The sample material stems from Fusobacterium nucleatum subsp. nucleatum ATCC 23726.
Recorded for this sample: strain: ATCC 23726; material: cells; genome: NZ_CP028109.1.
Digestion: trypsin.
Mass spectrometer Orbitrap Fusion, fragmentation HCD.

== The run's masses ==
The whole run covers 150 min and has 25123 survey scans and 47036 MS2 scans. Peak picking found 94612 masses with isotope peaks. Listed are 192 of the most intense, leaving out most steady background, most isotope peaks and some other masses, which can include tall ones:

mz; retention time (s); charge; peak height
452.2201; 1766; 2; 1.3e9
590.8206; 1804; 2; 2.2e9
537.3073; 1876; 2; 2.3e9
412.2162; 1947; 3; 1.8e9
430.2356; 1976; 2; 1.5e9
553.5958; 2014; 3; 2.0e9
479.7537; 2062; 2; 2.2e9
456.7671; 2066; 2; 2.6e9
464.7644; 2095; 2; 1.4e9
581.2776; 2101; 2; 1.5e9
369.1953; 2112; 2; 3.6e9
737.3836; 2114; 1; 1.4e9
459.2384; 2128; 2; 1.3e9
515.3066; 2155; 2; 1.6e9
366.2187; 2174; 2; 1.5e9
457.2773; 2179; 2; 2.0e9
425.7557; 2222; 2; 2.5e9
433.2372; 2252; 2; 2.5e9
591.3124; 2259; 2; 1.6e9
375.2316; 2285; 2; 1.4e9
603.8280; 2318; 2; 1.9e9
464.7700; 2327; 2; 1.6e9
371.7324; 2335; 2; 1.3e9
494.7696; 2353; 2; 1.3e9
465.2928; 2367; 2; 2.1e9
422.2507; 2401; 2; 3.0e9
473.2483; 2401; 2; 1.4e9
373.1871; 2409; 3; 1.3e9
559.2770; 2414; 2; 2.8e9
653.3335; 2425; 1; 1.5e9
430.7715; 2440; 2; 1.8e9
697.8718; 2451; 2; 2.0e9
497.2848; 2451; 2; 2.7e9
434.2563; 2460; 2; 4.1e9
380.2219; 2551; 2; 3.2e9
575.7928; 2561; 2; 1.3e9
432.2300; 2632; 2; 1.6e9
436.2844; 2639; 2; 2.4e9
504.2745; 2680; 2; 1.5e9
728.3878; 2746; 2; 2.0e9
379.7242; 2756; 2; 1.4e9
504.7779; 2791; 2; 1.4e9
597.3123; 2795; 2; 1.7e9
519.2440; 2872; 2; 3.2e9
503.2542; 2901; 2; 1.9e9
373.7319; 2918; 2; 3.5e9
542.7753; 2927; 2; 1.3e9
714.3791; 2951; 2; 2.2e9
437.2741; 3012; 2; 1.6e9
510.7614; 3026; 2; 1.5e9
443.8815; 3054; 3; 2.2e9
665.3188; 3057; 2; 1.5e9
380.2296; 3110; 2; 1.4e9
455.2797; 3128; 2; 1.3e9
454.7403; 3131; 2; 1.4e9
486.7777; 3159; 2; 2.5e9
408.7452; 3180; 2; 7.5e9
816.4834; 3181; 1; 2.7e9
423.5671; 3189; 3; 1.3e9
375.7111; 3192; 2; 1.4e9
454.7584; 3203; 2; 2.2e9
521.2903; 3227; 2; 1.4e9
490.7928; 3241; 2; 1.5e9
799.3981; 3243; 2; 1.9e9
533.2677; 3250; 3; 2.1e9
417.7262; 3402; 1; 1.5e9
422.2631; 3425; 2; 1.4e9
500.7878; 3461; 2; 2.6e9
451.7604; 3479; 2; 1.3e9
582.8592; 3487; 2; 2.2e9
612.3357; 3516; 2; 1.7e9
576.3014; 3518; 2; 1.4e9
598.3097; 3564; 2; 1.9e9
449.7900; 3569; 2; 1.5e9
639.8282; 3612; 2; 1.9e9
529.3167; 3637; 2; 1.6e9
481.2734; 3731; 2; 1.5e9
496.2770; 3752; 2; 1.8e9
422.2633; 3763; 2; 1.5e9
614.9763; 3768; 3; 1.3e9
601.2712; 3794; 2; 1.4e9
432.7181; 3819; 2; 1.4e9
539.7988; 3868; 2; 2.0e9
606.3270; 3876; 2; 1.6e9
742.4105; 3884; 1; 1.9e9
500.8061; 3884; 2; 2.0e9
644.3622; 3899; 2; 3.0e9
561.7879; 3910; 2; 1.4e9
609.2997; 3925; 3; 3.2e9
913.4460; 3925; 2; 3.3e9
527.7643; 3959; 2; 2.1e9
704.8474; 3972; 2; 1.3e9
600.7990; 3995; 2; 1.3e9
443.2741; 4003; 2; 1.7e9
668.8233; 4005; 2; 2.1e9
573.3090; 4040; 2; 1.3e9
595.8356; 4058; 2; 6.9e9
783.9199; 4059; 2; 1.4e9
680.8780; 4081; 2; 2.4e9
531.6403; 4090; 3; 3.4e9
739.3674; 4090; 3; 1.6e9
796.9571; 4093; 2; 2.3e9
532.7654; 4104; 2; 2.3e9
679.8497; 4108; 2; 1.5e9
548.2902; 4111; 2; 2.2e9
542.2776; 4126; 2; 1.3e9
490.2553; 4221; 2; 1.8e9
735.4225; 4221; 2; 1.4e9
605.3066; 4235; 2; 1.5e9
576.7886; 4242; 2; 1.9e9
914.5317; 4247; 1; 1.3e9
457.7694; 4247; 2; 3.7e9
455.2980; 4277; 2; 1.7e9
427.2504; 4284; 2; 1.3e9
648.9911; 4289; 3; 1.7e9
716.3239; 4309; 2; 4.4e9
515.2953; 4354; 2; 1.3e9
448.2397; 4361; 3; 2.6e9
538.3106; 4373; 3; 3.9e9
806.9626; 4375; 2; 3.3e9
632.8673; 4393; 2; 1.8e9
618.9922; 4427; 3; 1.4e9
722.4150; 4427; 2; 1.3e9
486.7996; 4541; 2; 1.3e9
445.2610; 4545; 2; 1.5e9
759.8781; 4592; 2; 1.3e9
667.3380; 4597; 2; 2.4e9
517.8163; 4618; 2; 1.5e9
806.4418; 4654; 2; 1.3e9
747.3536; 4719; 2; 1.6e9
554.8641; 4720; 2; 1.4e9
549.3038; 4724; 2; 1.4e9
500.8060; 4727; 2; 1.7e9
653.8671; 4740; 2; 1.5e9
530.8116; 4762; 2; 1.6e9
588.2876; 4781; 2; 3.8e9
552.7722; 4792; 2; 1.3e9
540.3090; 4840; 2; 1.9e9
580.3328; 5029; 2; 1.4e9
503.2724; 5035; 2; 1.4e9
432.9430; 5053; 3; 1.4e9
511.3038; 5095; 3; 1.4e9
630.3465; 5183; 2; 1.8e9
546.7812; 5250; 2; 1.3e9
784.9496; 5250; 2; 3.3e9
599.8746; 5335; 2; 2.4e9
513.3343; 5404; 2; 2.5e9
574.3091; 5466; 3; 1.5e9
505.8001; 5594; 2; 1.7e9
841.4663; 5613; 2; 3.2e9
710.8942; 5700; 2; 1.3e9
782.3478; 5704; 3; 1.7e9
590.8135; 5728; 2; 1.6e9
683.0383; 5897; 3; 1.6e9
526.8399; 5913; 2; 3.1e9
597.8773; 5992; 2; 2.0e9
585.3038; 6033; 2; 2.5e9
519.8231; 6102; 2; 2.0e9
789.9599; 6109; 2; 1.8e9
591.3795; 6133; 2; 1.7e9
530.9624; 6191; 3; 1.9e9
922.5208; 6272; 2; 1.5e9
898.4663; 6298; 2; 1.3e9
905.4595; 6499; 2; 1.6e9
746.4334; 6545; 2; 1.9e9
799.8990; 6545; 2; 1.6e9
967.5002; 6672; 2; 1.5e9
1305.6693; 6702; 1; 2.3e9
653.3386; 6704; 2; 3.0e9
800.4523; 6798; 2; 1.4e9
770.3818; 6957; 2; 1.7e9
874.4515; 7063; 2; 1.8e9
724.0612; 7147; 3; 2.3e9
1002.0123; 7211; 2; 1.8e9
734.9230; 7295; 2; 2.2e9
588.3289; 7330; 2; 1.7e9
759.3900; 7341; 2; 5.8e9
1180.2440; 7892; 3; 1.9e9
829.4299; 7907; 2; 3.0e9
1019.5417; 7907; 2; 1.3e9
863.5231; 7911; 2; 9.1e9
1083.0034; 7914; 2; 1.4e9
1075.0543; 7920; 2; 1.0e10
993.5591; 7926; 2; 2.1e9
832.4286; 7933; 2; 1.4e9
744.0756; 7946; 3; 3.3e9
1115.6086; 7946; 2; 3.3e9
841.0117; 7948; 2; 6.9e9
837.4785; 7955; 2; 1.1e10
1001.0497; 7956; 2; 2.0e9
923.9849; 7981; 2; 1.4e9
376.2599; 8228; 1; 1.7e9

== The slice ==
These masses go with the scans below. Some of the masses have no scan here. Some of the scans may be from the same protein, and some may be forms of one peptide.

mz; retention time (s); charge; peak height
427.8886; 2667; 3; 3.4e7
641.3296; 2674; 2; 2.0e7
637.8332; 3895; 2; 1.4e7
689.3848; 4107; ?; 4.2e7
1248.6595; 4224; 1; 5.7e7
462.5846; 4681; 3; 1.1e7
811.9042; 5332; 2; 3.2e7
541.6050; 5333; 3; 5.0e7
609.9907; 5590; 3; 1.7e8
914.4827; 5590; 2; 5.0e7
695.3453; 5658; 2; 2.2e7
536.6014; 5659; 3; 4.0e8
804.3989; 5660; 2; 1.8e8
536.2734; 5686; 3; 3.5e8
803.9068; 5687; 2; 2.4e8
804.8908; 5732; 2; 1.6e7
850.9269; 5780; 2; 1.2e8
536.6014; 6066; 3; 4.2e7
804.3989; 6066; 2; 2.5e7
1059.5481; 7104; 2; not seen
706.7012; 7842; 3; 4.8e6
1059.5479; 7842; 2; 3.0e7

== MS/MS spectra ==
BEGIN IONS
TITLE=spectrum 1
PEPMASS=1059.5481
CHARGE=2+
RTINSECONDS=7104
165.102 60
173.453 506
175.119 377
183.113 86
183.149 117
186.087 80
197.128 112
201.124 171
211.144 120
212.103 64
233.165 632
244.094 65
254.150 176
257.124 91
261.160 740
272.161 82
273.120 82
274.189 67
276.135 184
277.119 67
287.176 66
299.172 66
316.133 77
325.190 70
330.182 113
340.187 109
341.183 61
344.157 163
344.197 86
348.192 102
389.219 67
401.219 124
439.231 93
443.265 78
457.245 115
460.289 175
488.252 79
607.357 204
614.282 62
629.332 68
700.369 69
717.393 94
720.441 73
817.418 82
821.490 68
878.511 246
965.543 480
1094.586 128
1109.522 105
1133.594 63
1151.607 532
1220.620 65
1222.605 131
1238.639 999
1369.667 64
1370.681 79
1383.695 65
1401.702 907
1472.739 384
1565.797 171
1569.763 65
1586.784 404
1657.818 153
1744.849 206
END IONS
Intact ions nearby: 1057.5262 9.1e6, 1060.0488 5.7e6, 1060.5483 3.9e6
Peak labels:
* 175.119 = y1
* 183.113 = internal IS-H2O
* 186.087 = internal AN
* 201.124 = internal IS
* 233.165 = a2
* 254.150 = internal ISA-H2O
* 257.124 = internal ANA
* 261.160 = b2
* 272.161 = internal ISA
* 273.120 = internal SAN
* 274.189 = y2
* 330.182 = internal FIS-H2O
* 344.157 = internal SANA
* 348.192 = internal FIS
* 443.265 = b4-H2O
* 460.289 = y4
* 607.357 = y5
* 629.332 = b6-NH3
* 700.369 = b7-NH3
* 717.393 = b7
* 720.441 = y6
* 821.490 = y7
* 878.511 = y8
* 965.543 = y9
* 1094.586 = y10
* 1133.594 = y11-H2O
* 1151.607 = y11
* 1220.620 = y12-H2O
* 1238.639 = y12
* 1383.695 = y13-H2O
* 1401.702 = y13
* 1472.739 = y14
* 1569.763 = y15-NH3
* 1586.784 = y15
* 1657.818 = y16
* 1744.849 = y17
Suggested sequence: LFISANAYSGESGTIFSVVR - 0.99
From: UDP-N-acetylglucosamine 4,6-dehydratase (pseB, D5RFG3)

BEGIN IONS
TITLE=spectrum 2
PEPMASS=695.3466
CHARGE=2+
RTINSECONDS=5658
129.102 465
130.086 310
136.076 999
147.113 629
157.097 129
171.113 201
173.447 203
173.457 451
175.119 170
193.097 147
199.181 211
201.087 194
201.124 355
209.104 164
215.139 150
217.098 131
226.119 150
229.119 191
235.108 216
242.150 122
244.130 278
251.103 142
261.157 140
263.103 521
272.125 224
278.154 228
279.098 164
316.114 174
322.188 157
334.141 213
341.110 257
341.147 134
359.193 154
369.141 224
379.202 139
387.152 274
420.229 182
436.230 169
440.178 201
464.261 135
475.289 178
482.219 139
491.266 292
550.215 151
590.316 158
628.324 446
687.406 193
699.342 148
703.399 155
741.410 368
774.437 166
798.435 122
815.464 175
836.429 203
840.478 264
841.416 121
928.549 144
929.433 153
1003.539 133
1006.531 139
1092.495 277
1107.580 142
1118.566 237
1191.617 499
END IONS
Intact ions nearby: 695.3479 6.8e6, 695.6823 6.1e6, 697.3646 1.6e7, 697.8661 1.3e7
Peak labels:
* 129.102 = y1-H2O
* 130.086 = y1-NH3
* 136.076 = imm(Y)
* 147.113 = y1
* 244.130 = a3
* 272.125 = b3
* 278.154 = y2
* 322.188 = internal IHA
* 369.141 = b4-H2O
* 387.152 = b4
* 420.229 = y4
* 491.266 = y5
* 550.215 = b5
* 628.324 = y6
* 741.410 = y7
* 840.478 = y8
* 1003.539 = y9
* 1118.566 = y10
Suggested sequence: DGVDYVIHAAAMK - 0.99
From: UDP-N-acetylglucosamine 4,6-dehydratase (pseB, D5RFG3) (or a close relative)

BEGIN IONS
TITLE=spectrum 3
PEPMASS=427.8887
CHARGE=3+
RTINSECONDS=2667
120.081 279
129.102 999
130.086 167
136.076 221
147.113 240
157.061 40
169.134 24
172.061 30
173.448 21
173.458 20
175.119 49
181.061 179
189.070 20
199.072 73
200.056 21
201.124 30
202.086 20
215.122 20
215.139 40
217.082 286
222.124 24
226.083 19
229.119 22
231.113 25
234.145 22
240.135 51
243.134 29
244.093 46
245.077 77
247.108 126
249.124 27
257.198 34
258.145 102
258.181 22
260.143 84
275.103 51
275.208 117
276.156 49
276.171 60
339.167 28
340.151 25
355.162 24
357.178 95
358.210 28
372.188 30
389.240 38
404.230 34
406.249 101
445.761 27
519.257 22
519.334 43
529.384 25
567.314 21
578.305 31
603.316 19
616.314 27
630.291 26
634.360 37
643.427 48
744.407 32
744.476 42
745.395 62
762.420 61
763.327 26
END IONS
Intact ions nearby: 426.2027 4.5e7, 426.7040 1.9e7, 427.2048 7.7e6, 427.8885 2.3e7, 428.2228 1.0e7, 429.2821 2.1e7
Peak labels:
* 120.081 = imm(F)
* 129.102 = y1-H2O
* 130.086 = y1-NH3
* 147.113 = y1
* 217.082 = a2
* 245.077 = b2
* 257.198 = y2-H2O
* 258.181 = y2-NH3
* 275.208 = y2
* 357.178 = internal QDL
* 372.188 = internal KQD
* 404.230 = internal FKQ
* 406.249 = y3
* 445.761 = y7²⁺
* 519.257 = internal FKQD
* 519.334 = y4
* 630.291 = b5-H2O
* 634.360 = y5
* 744.407 = y6-H2O
* 745.395 = y6-NH3
* 762.420 = y6
* 763.327 = b6
Suggested sequence: DEFKQDLMKK - 0.99
From: UDP-N-acetylglucosamine 4,6-dehydratase (pseB, D5RFG3)

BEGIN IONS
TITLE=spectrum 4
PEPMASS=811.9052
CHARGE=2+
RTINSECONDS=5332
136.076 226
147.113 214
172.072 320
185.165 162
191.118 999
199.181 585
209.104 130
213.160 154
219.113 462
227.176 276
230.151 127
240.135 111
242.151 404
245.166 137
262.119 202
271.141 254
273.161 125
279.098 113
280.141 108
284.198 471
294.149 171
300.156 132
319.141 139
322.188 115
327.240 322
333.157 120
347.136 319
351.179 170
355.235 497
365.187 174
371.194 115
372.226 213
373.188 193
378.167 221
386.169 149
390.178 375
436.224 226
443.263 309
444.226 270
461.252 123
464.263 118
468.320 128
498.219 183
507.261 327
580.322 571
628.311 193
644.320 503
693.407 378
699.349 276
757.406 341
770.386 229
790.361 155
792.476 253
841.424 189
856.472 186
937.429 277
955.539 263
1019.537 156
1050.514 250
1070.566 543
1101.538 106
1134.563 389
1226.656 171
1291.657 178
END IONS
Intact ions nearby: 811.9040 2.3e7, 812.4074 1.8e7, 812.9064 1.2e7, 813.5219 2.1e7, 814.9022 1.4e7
Peak labels:
* 136.076 = imm(Y)
* 147.113 = y1
* 191.118 = a2
* 219.113 = b2
* 230.151 = y2-CH4SO
* 271.141 = internal NGV
* 280.141 = internal HAA
* 294.149 = y2
* 319.141 = internal FNG
* 322.188 = internal IHA
* 333.157 = b3
* 351.179 = internal HAAA
* 365.187 = y3
* 372.226 = y4-CH4SO
* 378.167 = internal VDY
* 386.169 = internal NGVD
* 390.178 = b4
* 436.224 = y4
* 443.263 = y5-CH4SO
* 507.261 = y5
* 580.322 = y6-CH4SO
* 644.320 = y6
* 693.407 = y7-CH4SO
* 757.406 = y7
* 792.476 = y8-CH4SO
* 856.472 = y8
* 955.539 = y9-CH4SO
* 1019.537 = y9
* 1070.566 = y10-CH4SO
* 1134.563 = y10
* 1226.656 = y12-CH4SO
Suggested sequence: AFNGVDYVIHAAAM[Oxidation]K - 0.99
From: UDP-N-acetylglucosamine 4,6-dehydratase (pseB, D5RFG3)

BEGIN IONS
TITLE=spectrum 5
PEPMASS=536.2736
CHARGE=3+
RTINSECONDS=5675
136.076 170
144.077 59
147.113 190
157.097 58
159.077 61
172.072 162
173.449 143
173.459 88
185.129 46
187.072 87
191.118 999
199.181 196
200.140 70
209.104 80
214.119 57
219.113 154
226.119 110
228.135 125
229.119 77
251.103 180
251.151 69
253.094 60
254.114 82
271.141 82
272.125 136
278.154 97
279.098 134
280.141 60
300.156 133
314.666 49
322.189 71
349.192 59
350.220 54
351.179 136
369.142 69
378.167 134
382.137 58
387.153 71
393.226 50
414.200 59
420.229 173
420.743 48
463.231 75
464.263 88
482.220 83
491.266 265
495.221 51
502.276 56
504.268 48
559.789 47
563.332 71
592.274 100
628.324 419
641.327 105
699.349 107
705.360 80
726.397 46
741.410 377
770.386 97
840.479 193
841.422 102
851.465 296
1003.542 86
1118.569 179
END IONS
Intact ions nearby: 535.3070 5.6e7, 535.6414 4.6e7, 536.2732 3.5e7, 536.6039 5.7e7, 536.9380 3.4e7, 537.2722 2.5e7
Relative to scan 4, this peptide measures about 16.00 Da lighter. Shared peaks include that scan's b2 and y1. Moved by the same mass: that scan's y2 to 278.154, y3 to 349.192, y4 to 420.229, y5 to 491.266, y6 to 628.324.
Peak labels:
* 136.076 = imm(Y)
* 144.077 = internal NG-CO
* 147.113 = y1
* 157.097 = internal GV
* 172.072 = internal NG
* 191.118 = a2
* 209.104 = internal HA
* 214.119 = internal AAA
* 219.113 = b2
* 251.103 = internal DY-CO
* 251.151 = internal IH
* 271.141 = internal NGV
* 272.125 = internal GVD
* 278.154 = y2
* 279.098 = internal DY
* 280.141 = internal HAA
* 314.666 = y6²⁺
* 322.189 = internal IHA
* 349.192 = y3
* 350.220 = internal VIH
* 351.179 = internal HAAA
* 378.167 = internal VDY
* 393.226 = internal IHAA
* 420.229 = y4
* 420.743 = y8²⁺
* 491.266 = y5
* 502.276 = y9²⁺
* 559.789 = y10²⁺
* 628.324 = y6
* 741.410 = y7
* 840.479 = y8
* 1003.542 = y9
* 1118.569 = y10
Suggested sequence: AFNGVDYVIHAAAMK - 0.99
From: UDP-N-acetylglucosamine 4,6-dehydratase (pseB, D5RFG3)

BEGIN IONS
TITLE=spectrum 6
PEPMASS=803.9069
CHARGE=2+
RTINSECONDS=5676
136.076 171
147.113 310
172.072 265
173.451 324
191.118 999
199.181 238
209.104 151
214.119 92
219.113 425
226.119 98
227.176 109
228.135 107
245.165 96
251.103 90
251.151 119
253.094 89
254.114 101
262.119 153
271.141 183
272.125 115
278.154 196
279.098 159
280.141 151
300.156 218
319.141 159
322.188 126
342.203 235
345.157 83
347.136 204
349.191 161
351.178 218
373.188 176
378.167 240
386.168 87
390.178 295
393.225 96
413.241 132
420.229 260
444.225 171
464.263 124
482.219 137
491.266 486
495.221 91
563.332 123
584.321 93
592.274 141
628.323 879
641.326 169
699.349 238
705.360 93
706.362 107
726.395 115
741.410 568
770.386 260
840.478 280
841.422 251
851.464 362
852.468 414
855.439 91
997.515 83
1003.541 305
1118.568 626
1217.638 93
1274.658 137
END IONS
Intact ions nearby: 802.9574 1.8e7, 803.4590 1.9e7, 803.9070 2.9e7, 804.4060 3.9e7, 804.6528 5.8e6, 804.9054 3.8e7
The same neutral mass as scan 5, in a different charge state and at about the same time. Recurring here: scan 5's y3, y4, y5, y6, y7, y8, y9 and y10.
Peak labels:
* 136.076 = imm(Y)
* 147.113 = y1
* 172.072 = internal NG
* 191.118 = a2
* 209.104 = internal HA
* 214.119 = internal AAA
* 219.113 = b2
* 251.103 = internal DY-CO
* 251.151 = internal IH
* 262.119 = internal FN
* 271.141 = internal NGV
* 272.125 = internal GVD
* 278.154 = y2
* 279.098 = internal DY
* 280.141 = internal HAA
* 319.141 = internal FNG
* 322.188 = internal IHA
* 345.157 = internal AAAM
* 349.191 = y3
* 351.178 = internal HAAA
* 378.167 = internal VDY
* 386.168 = internal NGVD
* 390.178 = b4
* 393.225 = internal IHAA
* 420.229 = y4
* 491.266 = y5
* 628.323 = y6
* 741.410 = y7
* 840.478 = y8
* 1003.541 = y9
* 1118.568 = y10
* 1217.638 = y11
* 1274.658 = y12
Suggested sequence: AFNGVDYVIHAAAMK - 0.99
From: UDP-N-acetylglucosamine 4,6-dehydratase (pseB, D5RFG3)
Likely also present: ILDALNIPIHDELK, charge 2, m/z 802.46; its peaks: b2 227.176, b3 342.203, b4 413.241, y5 641.326, y7 851.464

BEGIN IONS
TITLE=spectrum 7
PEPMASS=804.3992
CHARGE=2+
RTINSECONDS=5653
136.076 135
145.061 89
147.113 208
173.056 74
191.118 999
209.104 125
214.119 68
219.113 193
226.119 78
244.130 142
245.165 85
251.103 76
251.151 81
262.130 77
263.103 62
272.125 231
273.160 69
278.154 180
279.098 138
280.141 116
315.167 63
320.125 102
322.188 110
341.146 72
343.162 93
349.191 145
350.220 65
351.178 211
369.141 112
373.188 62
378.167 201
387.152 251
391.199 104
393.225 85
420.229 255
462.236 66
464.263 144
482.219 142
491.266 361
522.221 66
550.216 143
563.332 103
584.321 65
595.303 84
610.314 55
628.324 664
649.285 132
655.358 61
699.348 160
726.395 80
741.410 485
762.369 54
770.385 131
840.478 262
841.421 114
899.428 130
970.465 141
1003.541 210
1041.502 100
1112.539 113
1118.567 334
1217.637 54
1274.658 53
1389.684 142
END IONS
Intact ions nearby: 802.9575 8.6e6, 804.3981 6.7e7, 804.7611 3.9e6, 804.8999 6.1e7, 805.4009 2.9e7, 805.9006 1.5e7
Compared with scan 2, the neutral mass is about 218.11 Da heavier. The two peak together, so the shorter may have broken off the longer in the ion source. The peaks in common include scan 2's y2, y4, y5, y6, y7, y8, y9 and y10.
Peak labels:
* 136.076 = imm(Y)
* 145.061 = internal DG-CO
* 147.113 = y1
* 173.056 = internal DG
* 191.118 = a2
* 209.104 = internal HA
* 214.119 = internal AAA
* 219.113 = b2
* 251.103 = internal DY-CO
* 251.151 = internal IH
* 263.103 = internal FD
* 272.125 = internal DGV
* 278.154 = y2
* 279.098 = internal DY
* 280.141 = internal HAA
* 320.125 = internal FDG
* 322.188 = internal IHA
* 349.191 = y3
* 350.220 = internal VIH
* 351.178 = internal HAAA
* 378.167 = internal VDY
* 387.152 = internal DGVD
* 393.225 = internal IHAA
* 420.229 = y4
* 491.266 = y5
* 628.324 = y6
* 741.410 = y7
* 840.478 = y8
* 1003.541 = y9
* 1118.567 = y10
* 1217.637 = y11
* 1274.658 = y12
* 1389.684 = y13
Suggested sequence: AFDGVDYVIHAAAMK - 0.99
From: UDP-N-acetylglucosamine 4,6-dehydratase (pseB, D5RFG3) (or a close relative)

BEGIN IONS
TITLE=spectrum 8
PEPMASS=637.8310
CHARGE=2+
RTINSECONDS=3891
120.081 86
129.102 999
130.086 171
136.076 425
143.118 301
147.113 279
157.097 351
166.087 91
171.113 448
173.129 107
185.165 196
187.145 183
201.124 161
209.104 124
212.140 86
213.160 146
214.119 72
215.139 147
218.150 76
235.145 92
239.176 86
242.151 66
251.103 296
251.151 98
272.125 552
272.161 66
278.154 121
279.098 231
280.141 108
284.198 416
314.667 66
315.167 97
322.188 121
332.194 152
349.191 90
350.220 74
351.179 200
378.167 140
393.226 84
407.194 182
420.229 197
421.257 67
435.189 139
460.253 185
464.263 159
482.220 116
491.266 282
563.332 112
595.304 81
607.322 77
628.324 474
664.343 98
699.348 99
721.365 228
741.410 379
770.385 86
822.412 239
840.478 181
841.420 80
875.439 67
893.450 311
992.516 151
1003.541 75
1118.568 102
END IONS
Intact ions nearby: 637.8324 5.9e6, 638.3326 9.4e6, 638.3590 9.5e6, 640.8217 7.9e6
Against scan 2, the neutral mass is about 115.03 Da lighter. The peaks in common include scan 2's y2, y4, y5, y6, y7, y8, y9 and y10. Shifted by that mass: that scan's b3 to 157.097 (b2 here), b4 to 272.125 (b3 here), b5 to 435.189 (b4 here).
Peak labels:
* 129.102 = a2
* 130.086 = y1-NH3
* 136.076 = imm(Y)
* 147.113 = y1
* 157.097 = b2
* 185.165 = internal VI-CO
* 209.104 = internal HA
* 213.160 = internal VI
* 214.119 = internal AAA
* 251.103 = internal DY-CO
* 251.151 = internal IH
* 272.125 = b3
* 278.154 = y2
* 279.098 = internal DY
* 280.141 = internal HAA
* 314.667 = y6²⁺
* 322.188 = internal IHA
* 349.191 = y3
* 350.220 = internal VIH
* 351.179 = internal HAAA
* 378.167 = internal VDY
* 393.226 = internal IHAA
* 407.194 = a4
* 420.229 = y4
* 421.257 = internal VIHA
* 435.189 = b4
* 491.266 = y5
* 628.324 = y6
* 741.410 = y7
* 840.478 = y8
* 1003.541 = y9
* 1118.568 = y10
Suggested sequence: GVDYVIHAAAMK - 0.99
From: UDP-N-acetylglucosamine 4,6-dehydratase (pseB, D5RFG3)

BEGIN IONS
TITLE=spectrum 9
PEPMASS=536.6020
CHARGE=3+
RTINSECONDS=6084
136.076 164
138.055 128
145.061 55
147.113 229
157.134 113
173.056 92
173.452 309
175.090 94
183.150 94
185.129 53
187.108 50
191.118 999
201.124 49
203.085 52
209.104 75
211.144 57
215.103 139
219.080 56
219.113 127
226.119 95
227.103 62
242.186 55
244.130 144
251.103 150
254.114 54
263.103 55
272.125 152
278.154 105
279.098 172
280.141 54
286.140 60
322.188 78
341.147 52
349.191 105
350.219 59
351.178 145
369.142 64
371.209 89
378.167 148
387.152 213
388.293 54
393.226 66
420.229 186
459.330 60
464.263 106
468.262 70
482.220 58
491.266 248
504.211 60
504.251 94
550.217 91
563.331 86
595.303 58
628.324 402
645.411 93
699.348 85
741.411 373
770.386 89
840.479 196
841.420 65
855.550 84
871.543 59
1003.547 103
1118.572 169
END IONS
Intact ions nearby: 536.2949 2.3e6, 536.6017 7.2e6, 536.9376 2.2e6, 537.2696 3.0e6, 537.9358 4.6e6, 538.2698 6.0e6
Same neutral mass as scan 7, at another charge, but 7 min later. The peaks in common include that scan's y3, y4, y5, y6, y7, y8, y9 and y10.
Peak labels:
* 136.076 = imm(Y)
* 145.061 = internal DG-CO
* 147.113 = y1
* 173.056 = internal DG
* 175.090 = internal AM-CO
* 187.108 = internal VD-CO
* 191.118 = a2
* 203.085 = internal AM
* 209.104 = internal HA
* 215.103 = internal VD
* 219.113 = b2
* 251.103 = internal DY-CO
* 263.103 = internal FD
* 272.125 = internal DGV
* 278.154 = y2
* 279.098 = internal DY
* 280.141 = internal HAA
* 322.188 = internal IHA
* 349.191 = y3
* 350.219 = internal VIH
* 351.178 = internal HAAA
* 371.209 = y7²⁺
* 378.167 = internal VDY
* 387.152 = internal DGVD
* 393.226 = internal IHAA
* 420.229 = y4
* 491.266 = y5
* 628.324 = y6
* 741.411 = y7
* 840.479 = y8
* 1003.547 = y9
* 1118.572 = y10
Suggested sequence: AFDGVDYVIHAAAMK - 0.99
From: UDP-N-acetylglucosamine 4,6-dehydratase (pseB, D5RFG3) (or a close relative)

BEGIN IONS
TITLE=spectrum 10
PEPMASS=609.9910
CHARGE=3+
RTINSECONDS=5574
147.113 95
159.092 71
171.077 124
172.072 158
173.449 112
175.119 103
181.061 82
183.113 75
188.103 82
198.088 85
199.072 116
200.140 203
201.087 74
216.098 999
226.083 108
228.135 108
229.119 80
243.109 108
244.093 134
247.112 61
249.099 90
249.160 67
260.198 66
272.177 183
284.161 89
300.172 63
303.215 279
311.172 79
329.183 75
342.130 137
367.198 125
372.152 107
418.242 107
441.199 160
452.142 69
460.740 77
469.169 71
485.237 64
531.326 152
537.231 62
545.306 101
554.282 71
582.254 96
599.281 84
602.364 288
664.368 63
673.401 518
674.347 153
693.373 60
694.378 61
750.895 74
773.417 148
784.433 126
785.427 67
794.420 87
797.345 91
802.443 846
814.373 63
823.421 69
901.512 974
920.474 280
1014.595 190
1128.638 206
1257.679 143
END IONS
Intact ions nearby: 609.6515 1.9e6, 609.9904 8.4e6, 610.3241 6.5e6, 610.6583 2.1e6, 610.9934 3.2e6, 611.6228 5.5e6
Peak labels:
* 147.113 = y1
* 172.072 = internal NG
* 188.103 = a2
* 198.088 = b2-H2O
* 199.072 = b2-NH3
* 200.140 = internal NI-CO
* 201.087 = internal AE
* 216.098 = b2
* 226.083 = internal EN-H2O
* 228.135 = internal NI
* 229.119 = internal VE
* 243.109 = internal NGA
* 244.093 = internal EN
* 303.215 = y2
* 311.172 = b3-H2O
* 329.183 = b3
* 372.152 = internal NGAE
* 418.242 = y3
* 531.326 = y4
* 602.364 = y5
* 673.401 = y6
* 693.373 = y13²⁺
* 784.433 = y7-H2O
* 797.345 = b8-NH3
* 802.443 = y7
* 814.373 = b8
* 901.512 = y8
* 1014.595 = y9
* 1128.638 = y10
* 1257.679 = y11
Suggested sequence: TNINGAENIVEAAIDRK - 0.99
From: UDP-N-acetylglucosamine 4,6-dehydratase (pseB, D5RFG3)

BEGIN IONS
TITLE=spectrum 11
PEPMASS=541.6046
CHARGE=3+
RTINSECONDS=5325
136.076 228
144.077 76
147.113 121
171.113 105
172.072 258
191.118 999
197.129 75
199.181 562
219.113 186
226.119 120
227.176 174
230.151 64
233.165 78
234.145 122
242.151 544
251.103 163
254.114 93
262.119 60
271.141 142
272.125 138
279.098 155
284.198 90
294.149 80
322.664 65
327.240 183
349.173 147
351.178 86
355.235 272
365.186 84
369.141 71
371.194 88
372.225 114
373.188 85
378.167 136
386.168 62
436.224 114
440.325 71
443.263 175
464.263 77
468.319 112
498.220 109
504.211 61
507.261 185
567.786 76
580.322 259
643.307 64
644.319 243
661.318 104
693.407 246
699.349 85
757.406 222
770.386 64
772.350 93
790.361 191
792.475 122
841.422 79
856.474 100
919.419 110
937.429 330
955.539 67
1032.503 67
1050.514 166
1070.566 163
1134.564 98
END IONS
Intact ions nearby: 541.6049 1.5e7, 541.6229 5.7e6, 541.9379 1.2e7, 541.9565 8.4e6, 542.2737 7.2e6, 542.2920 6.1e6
Same neutral mass as scan 4, at another charge and at about the same time. Shared peaks include scan 4's y2, y3, y4, y5, y6, y7, y8 and y10.
Peak labels:
* 136.076 = imm(Y)
* 147.113 = y1
* 191.118 = a2
* 219.113 = b2
* 230.151 = y2-CH4SO
* 271.141 = internal NGV
* 272.125 = internal GVD
* 294.149 = y2
* 322.664 = y6²⁺
* 351.178 = internal HAAA
* 365.186 = y3
* 372.225 = y4-CH4SO
* 378.167 = internal VDY
* 386.168 = internal NGVD
* 436.224 = y4
* 443.263 = y5-CH4SO
* 507.261 = y5
* 567.786 = y10²⁺
* 580.322 = y6-CH4SO
* 644.319 = y6
* 693.407 = y7-CH4SO
* 757.406 = y7
* 792.475 = y8-CH4SO
* 856.474 = y8
* 955.539 = y9-CH4SO
* 1070.566 = y10-CH4SO
* 1134.564 = y10
Suggested sequence: AFNGVDYVIHAAAM[Oxidation]K - 0.99
From: UDP-N-acetylglucosamine 4,6-dehydratase (pseB, D5RFG3)

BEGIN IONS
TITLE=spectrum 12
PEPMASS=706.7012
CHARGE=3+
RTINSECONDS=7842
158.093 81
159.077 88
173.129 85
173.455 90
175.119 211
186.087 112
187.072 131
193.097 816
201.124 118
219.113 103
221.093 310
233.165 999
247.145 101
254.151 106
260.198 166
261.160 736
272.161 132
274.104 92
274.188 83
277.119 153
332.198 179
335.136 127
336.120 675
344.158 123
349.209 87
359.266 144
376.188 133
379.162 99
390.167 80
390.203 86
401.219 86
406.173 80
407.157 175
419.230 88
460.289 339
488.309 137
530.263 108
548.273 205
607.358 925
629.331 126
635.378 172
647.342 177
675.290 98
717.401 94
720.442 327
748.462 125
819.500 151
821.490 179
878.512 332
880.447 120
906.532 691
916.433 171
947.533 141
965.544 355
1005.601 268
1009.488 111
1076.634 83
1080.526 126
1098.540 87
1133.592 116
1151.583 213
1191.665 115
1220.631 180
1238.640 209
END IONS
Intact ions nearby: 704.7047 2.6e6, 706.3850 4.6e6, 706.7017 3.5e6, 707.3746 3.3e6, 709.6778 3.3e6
The same neutral mass as scan 1, at another charge, but 12 min later. The peaks in common include that scan's y2, y4, y5, y6, y7, y8, y9 and y12.
Peak labels:
* 158.093 = y1-NH3
* 159.077 = internal SA
* 173.129 = internal IS-CO
* 175.119 = y1
* 186.087 = internal AN
* 187.072 = internal GE
* 201.124 = internal IS
* 233.165 = a2
* 254.151 = internal ISA-H2O
* 261.160 = b2
* 272.161 = internal ISA
* 274.104 = internal SGE
* 274.188 = y2
* 344.158 = internal SANA
* 379.162 = internal AYSG
* 419.230 = internal FISA
* 460.289 = y4
* 607.358 = y5
* 629.331 = b6-NH3
* 717.401 = b7
* 720.442 = y6
* 821.490 = y7
* 878.512 = y8
* 947.533 = y9-H2O
* 965.544 = y9
* 1133.592 = y11-H2O
* 1220.631 = y12-H2O
* 1238.640 = y12
Suggested sequence: LFISANAYSGESGTIFSVVR - 0.99
From: UDP-N-acetylglucosamine 4,6-dehydratase (pseB, D5RFG3)

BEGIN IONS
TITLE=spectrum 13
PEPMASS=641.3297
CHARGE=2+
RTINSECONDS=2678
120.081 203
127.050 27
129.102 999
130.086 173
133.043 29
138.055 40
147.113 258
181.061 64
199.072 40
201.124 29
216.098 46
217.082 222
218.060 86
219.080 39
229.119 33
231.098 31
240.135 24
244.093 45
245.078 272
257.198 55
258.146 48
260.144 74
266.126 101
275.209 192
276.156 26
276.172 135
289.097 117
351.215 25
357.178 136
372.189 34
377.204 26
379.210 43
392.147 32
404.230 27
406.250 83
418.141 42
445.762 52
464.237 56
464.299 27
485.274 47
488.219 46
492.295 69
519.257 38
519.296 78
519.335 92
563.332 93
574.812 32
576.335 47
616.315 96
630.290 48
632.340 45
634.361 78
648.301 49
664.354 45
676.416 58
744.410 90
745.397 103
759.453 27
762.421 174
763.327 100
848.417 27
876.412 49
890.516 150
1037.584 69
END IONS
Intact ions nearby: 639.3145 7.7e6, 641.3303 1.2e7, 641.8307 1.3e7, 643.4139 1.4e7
The same neutral mass as scan 3, at another charge and at about the same time. Shared peaks include scan 3's b6, y1, y2, y3, y4, y5, y6 and y7²⁺.
Peak labels:
* 120.081 = imm(F)
* 129.102 = y1-H2O
* 130.086 = y1-NH3
* 147.113 = y1
* 201.124 = internal DL-CO
* 216.098 = internal QD-CO
* 217.082 = a2
* 229.119 = internal DL
* 244.093 = internal QD
* 245.078 = b2
* 257.198 = y2-H2O
* 260.144 = internal MK
* 275.209 = y2
* 276.172 = internal FK
* 357.178 = internal QDL
* 372.189 = internal KQD
* 392.147 = b3
* 404.230 = internal FKQ
* 406.250 = y3
* 445.762 = y7²⁺
* 485.274 = internal KQDL
* 488.219 = internal QDLM
* 519.257 = internal FKQD
* 519.296 = y8²⁺
* 519.335 = y4
* 574.812 = y9-H2O²⁺
* 630.290 = b5-H2O
* 634.361 = y5
* 648.301 = b5
* 744.410 = y6-H2O
* 745.397 = y6-NH3
* 762.421 = y6
* 763.327 = b6
* 848.417 = a7
* 876.412 = b7
* 890.516 = y7
* 1037.584 = y8
Suggested sequence: DEFKQDLMKK - 0.99
From: UDP-N-acetylglucosamine 4,6-dehydratase (pseB, D5RFG3)

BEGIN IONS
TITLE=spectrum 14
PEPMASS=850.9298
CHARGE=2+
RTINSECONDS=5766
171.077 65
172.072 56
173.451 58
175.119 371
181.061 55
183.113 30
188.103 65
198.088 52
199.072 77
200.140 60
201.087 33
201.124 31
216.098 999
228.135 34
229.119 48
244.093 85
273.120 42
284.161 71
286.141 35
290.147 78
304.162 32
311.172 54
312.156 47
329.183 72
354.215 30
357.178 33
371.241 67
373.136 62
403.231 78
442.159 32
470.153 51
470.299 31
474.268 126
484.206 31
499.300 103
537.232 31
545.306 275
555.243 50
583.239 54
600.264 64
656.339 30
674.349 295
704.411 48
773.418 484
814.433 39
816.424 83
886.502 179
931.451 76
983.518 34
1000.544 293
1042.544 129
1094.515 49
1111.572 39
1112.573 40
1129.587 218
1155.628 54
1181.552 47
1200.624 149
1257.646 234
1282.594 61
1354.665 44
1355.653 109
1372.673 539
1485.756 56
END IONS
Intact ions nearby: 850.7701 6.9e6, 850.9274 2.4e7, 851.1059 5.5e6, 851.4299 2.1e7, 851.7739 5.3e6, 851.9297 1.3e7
Peak labels:
* 175.119 = y1
* 188.103 = a2
* 198.088 = b2-H2O
* 199.072 = b2-NH3
* 200.140 = internal NI-CO
* 201.087 = internal AE
* 201.124 = internal IN[Deamidated]-CO
* 216.098 = b2
* 228.135 = internal NI
* 229.119 = internal IN[Deamidated]
* 244.093 = internal EN
* 273.120 = y2-NH3
* 286.141 = internal IN[Deamidated]G
* 290.147 = y2
* 311.172 = b3-H2O
* 312.156 = b3-NH3
* 329.183 = b3
* 357.178 = internal ENI
* 373.136 = internal N[Deamidated]GAE
* 403.231 = y3
* 474.268 = y4
* 484.206 = b5-NH3
* 545.306 = y5
* 555.243 = b6-NH3
* 656.339 = y6-H2O
* 674.349 = y6
* 773.418 = y7
* 886.502 = y8
* 983.518 = y9-NH3
* 1000.544 = y9
* 1111.572 = y10-H2O
* 1112.573 = y10-H2O+i
* 1129.587 = y10
* 1200.624 = y11
* 1257.646 = y12
* 1354.665 = y13-H2O
* 1355.653 = y13-NH3
* 1372.673 = y13
* 1485.756 = y14
Suggested sequence: TNIN[Deamidated]GAENIVEAAIDR - 0.99
From: UDP-N-acetylglucosamine 4,6-dehydratase (pseB, D5RFG3)

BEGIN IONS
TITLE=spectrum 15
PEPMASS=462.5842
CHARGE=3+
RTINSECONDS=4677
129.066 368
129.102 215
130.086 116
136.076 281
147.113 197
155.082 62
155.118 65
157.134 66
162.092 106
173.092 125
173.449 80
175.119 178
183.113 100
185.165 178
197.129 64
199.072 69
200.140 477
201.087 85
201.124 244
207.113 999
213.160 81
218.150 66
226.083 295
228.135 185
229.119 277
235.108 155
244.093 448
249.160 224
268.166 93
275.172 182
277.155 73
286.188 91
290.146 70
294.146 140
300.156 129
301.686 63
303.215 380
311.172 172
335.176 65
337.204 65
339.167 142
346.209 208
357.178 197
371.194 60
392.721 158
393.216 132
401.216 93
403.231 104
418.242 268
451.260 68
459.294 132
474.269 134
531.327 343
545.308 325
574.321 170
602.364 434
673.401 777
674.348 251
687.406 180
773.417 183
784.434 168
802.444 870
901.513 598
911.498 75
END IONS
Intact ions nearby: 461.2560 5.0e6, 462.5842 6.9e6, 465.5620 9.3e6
Compared with scan 10, this peptide measures about 442.22 Da lighter. Recurring here: scan 10's y1, y2, y3, y4, y5, y6, y7 and y8.
Peak labels:
* 129.066 = b2
* 129.102 = y1-H2O
* 130.086 = y1-NH3
* 147.113 = y1
* 286.188 = y2-NH3
* 300.156 = internal VEA
* 301.686 = y5²⁺
* 303.215 = y2
* 337.204 = y6²⁺
* 339.167 = internal ENI-H2O
* 357.178 = internal ENI
* 371.194 = internal VEAA
* 392.721 = y7-H2O²⁺
* 393.216 = y7-NH3²⁺
* 401.216 = y3-NH3
* 418.242 = y3
* 451.260 = y8²⁺
* 531.327 = y4
* 602.364 = y5
* 673.401 = y6
* 784.434 = y7-H2O
* 802.444 = y7
* 901.513 = y8
Suggested sequence: GAENIVEAAIDRK - 0.99
From: UDP-N-acetylglucosamine 4,6-dehydratase (pseB, D5RFG3)

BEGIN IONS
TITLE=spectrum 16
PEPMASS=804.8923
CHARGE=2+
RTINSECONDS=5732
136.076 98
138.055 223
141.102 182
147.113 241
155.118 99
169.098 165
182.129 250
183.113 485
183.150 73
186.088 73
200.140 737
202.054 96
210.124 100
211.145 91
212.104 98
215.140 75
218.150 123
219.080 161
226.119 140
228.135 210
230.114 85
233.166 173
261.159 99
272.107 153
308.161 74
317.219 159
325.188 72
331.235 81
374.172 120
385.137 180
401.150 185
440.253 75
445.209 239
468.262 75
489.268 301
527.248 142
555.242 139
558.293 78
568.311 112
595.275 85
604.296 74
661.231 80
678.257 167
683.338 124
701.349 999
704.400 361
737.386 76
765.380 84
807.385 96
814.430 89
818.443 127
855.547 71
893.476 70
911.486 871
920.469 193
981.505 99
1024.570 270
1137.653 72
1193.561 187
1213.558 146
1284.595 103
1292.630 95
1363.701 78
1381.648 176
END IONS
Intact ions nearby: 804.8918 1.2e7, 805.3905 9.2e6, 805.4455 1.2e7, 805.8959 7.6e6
Peak labels:
* 136.076 = imm(Y)
* 147.113 = y1
* 200.140 = a2
* 210.124 = b2-H2O
* 228.135 = b2
* 272.107 = internal PAC
* 308.161 = b3-NH3
* 325.188 = b3
* 331.235 = y3
* 374.172 = internal PFE
* 401.150 = internal PACE
* 445.209 = internal PFEA
* 558.293 = internal PFEAI
* 678.257 = internal PACEYN
* 704.400 = y6
* 818.443 = y7
* 981.505 = y8
* 1213.558 = y10
* 1284.595 = y11
* 1381.648 = y12
Suggested sequence: QVPACEYNPFEAIK - 0.98
From: UDP-N-acetylglucosamine 4,6-dehydratase (pseB, D5RFG3)

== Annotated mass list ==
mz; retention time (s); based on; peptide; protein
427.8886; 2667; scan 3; DEFKQDLMKK; pseB
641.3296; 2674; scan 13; DEFKQDLMKK; pseB
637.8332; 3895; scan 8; GVDYVIHAAAMK; pseB
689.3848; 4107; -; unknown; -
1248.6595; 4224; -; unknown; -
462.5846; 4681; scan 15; GAENIVEAAIDRK; pseB
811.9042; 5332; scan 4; AFNGVDYVIHAAAM[Oxidation]K; pseB
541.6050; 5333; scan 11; AFNGVDYVIHAAAM[Oxidation]K; pseB
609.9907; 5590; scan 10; TNINGAENIVEAAIDRK; pseB
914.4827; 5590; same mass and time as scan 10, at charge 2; TNINGAENIVEAAIDRK; pseB
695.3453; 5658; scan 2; DGVDYVIHAAAMK; pseB (or a close relative)
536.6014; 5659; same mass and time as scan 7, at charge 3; AFDGVDYVIHAAAMK; pseB (or a close relative)
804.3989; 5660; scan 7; AFDGVDYVIHAAAMK; pseB (or a close relative)
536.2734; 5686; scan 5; AFNGVDYVIHAAAMK; pseB
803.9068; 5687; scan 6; AFNGVDYVIHAAAMK; pseB
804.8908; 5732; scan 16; QVPACEYNPFEAIK; pseB
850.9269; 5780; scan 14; TNIN[Deamidated]GAENIVEAAIDR; pseB
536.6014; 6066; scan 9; AFDGVDYVIHAAAMK; pseB (or a close relative)
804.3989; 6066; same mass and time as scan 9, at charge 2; AFDGVDYVIHAAAMK; pseB (or a close relative)
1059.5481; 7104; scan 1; LFISANAYSGESGTIFSVVR; pseB
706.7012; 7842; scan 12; LFISANAYSGESGTIFSVVR; pseB
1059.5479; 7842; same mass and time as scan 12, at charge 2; LFISANAYSGESGTIFSVVR; pseB

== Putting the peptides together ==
- Scans 1, 2, 3, 4, 5, 6, 7, 8, 9, 10, 11, 12, 13, 14, 15 and 16: 10 peptides of UDP-N-acetylglucosamine 4,6-dehydratase (pseB, D5RFG3). These scans cover residues 39-48, 78-123 and 152-171 of its 336 residues. 2 of the peptides could also come from a close relative.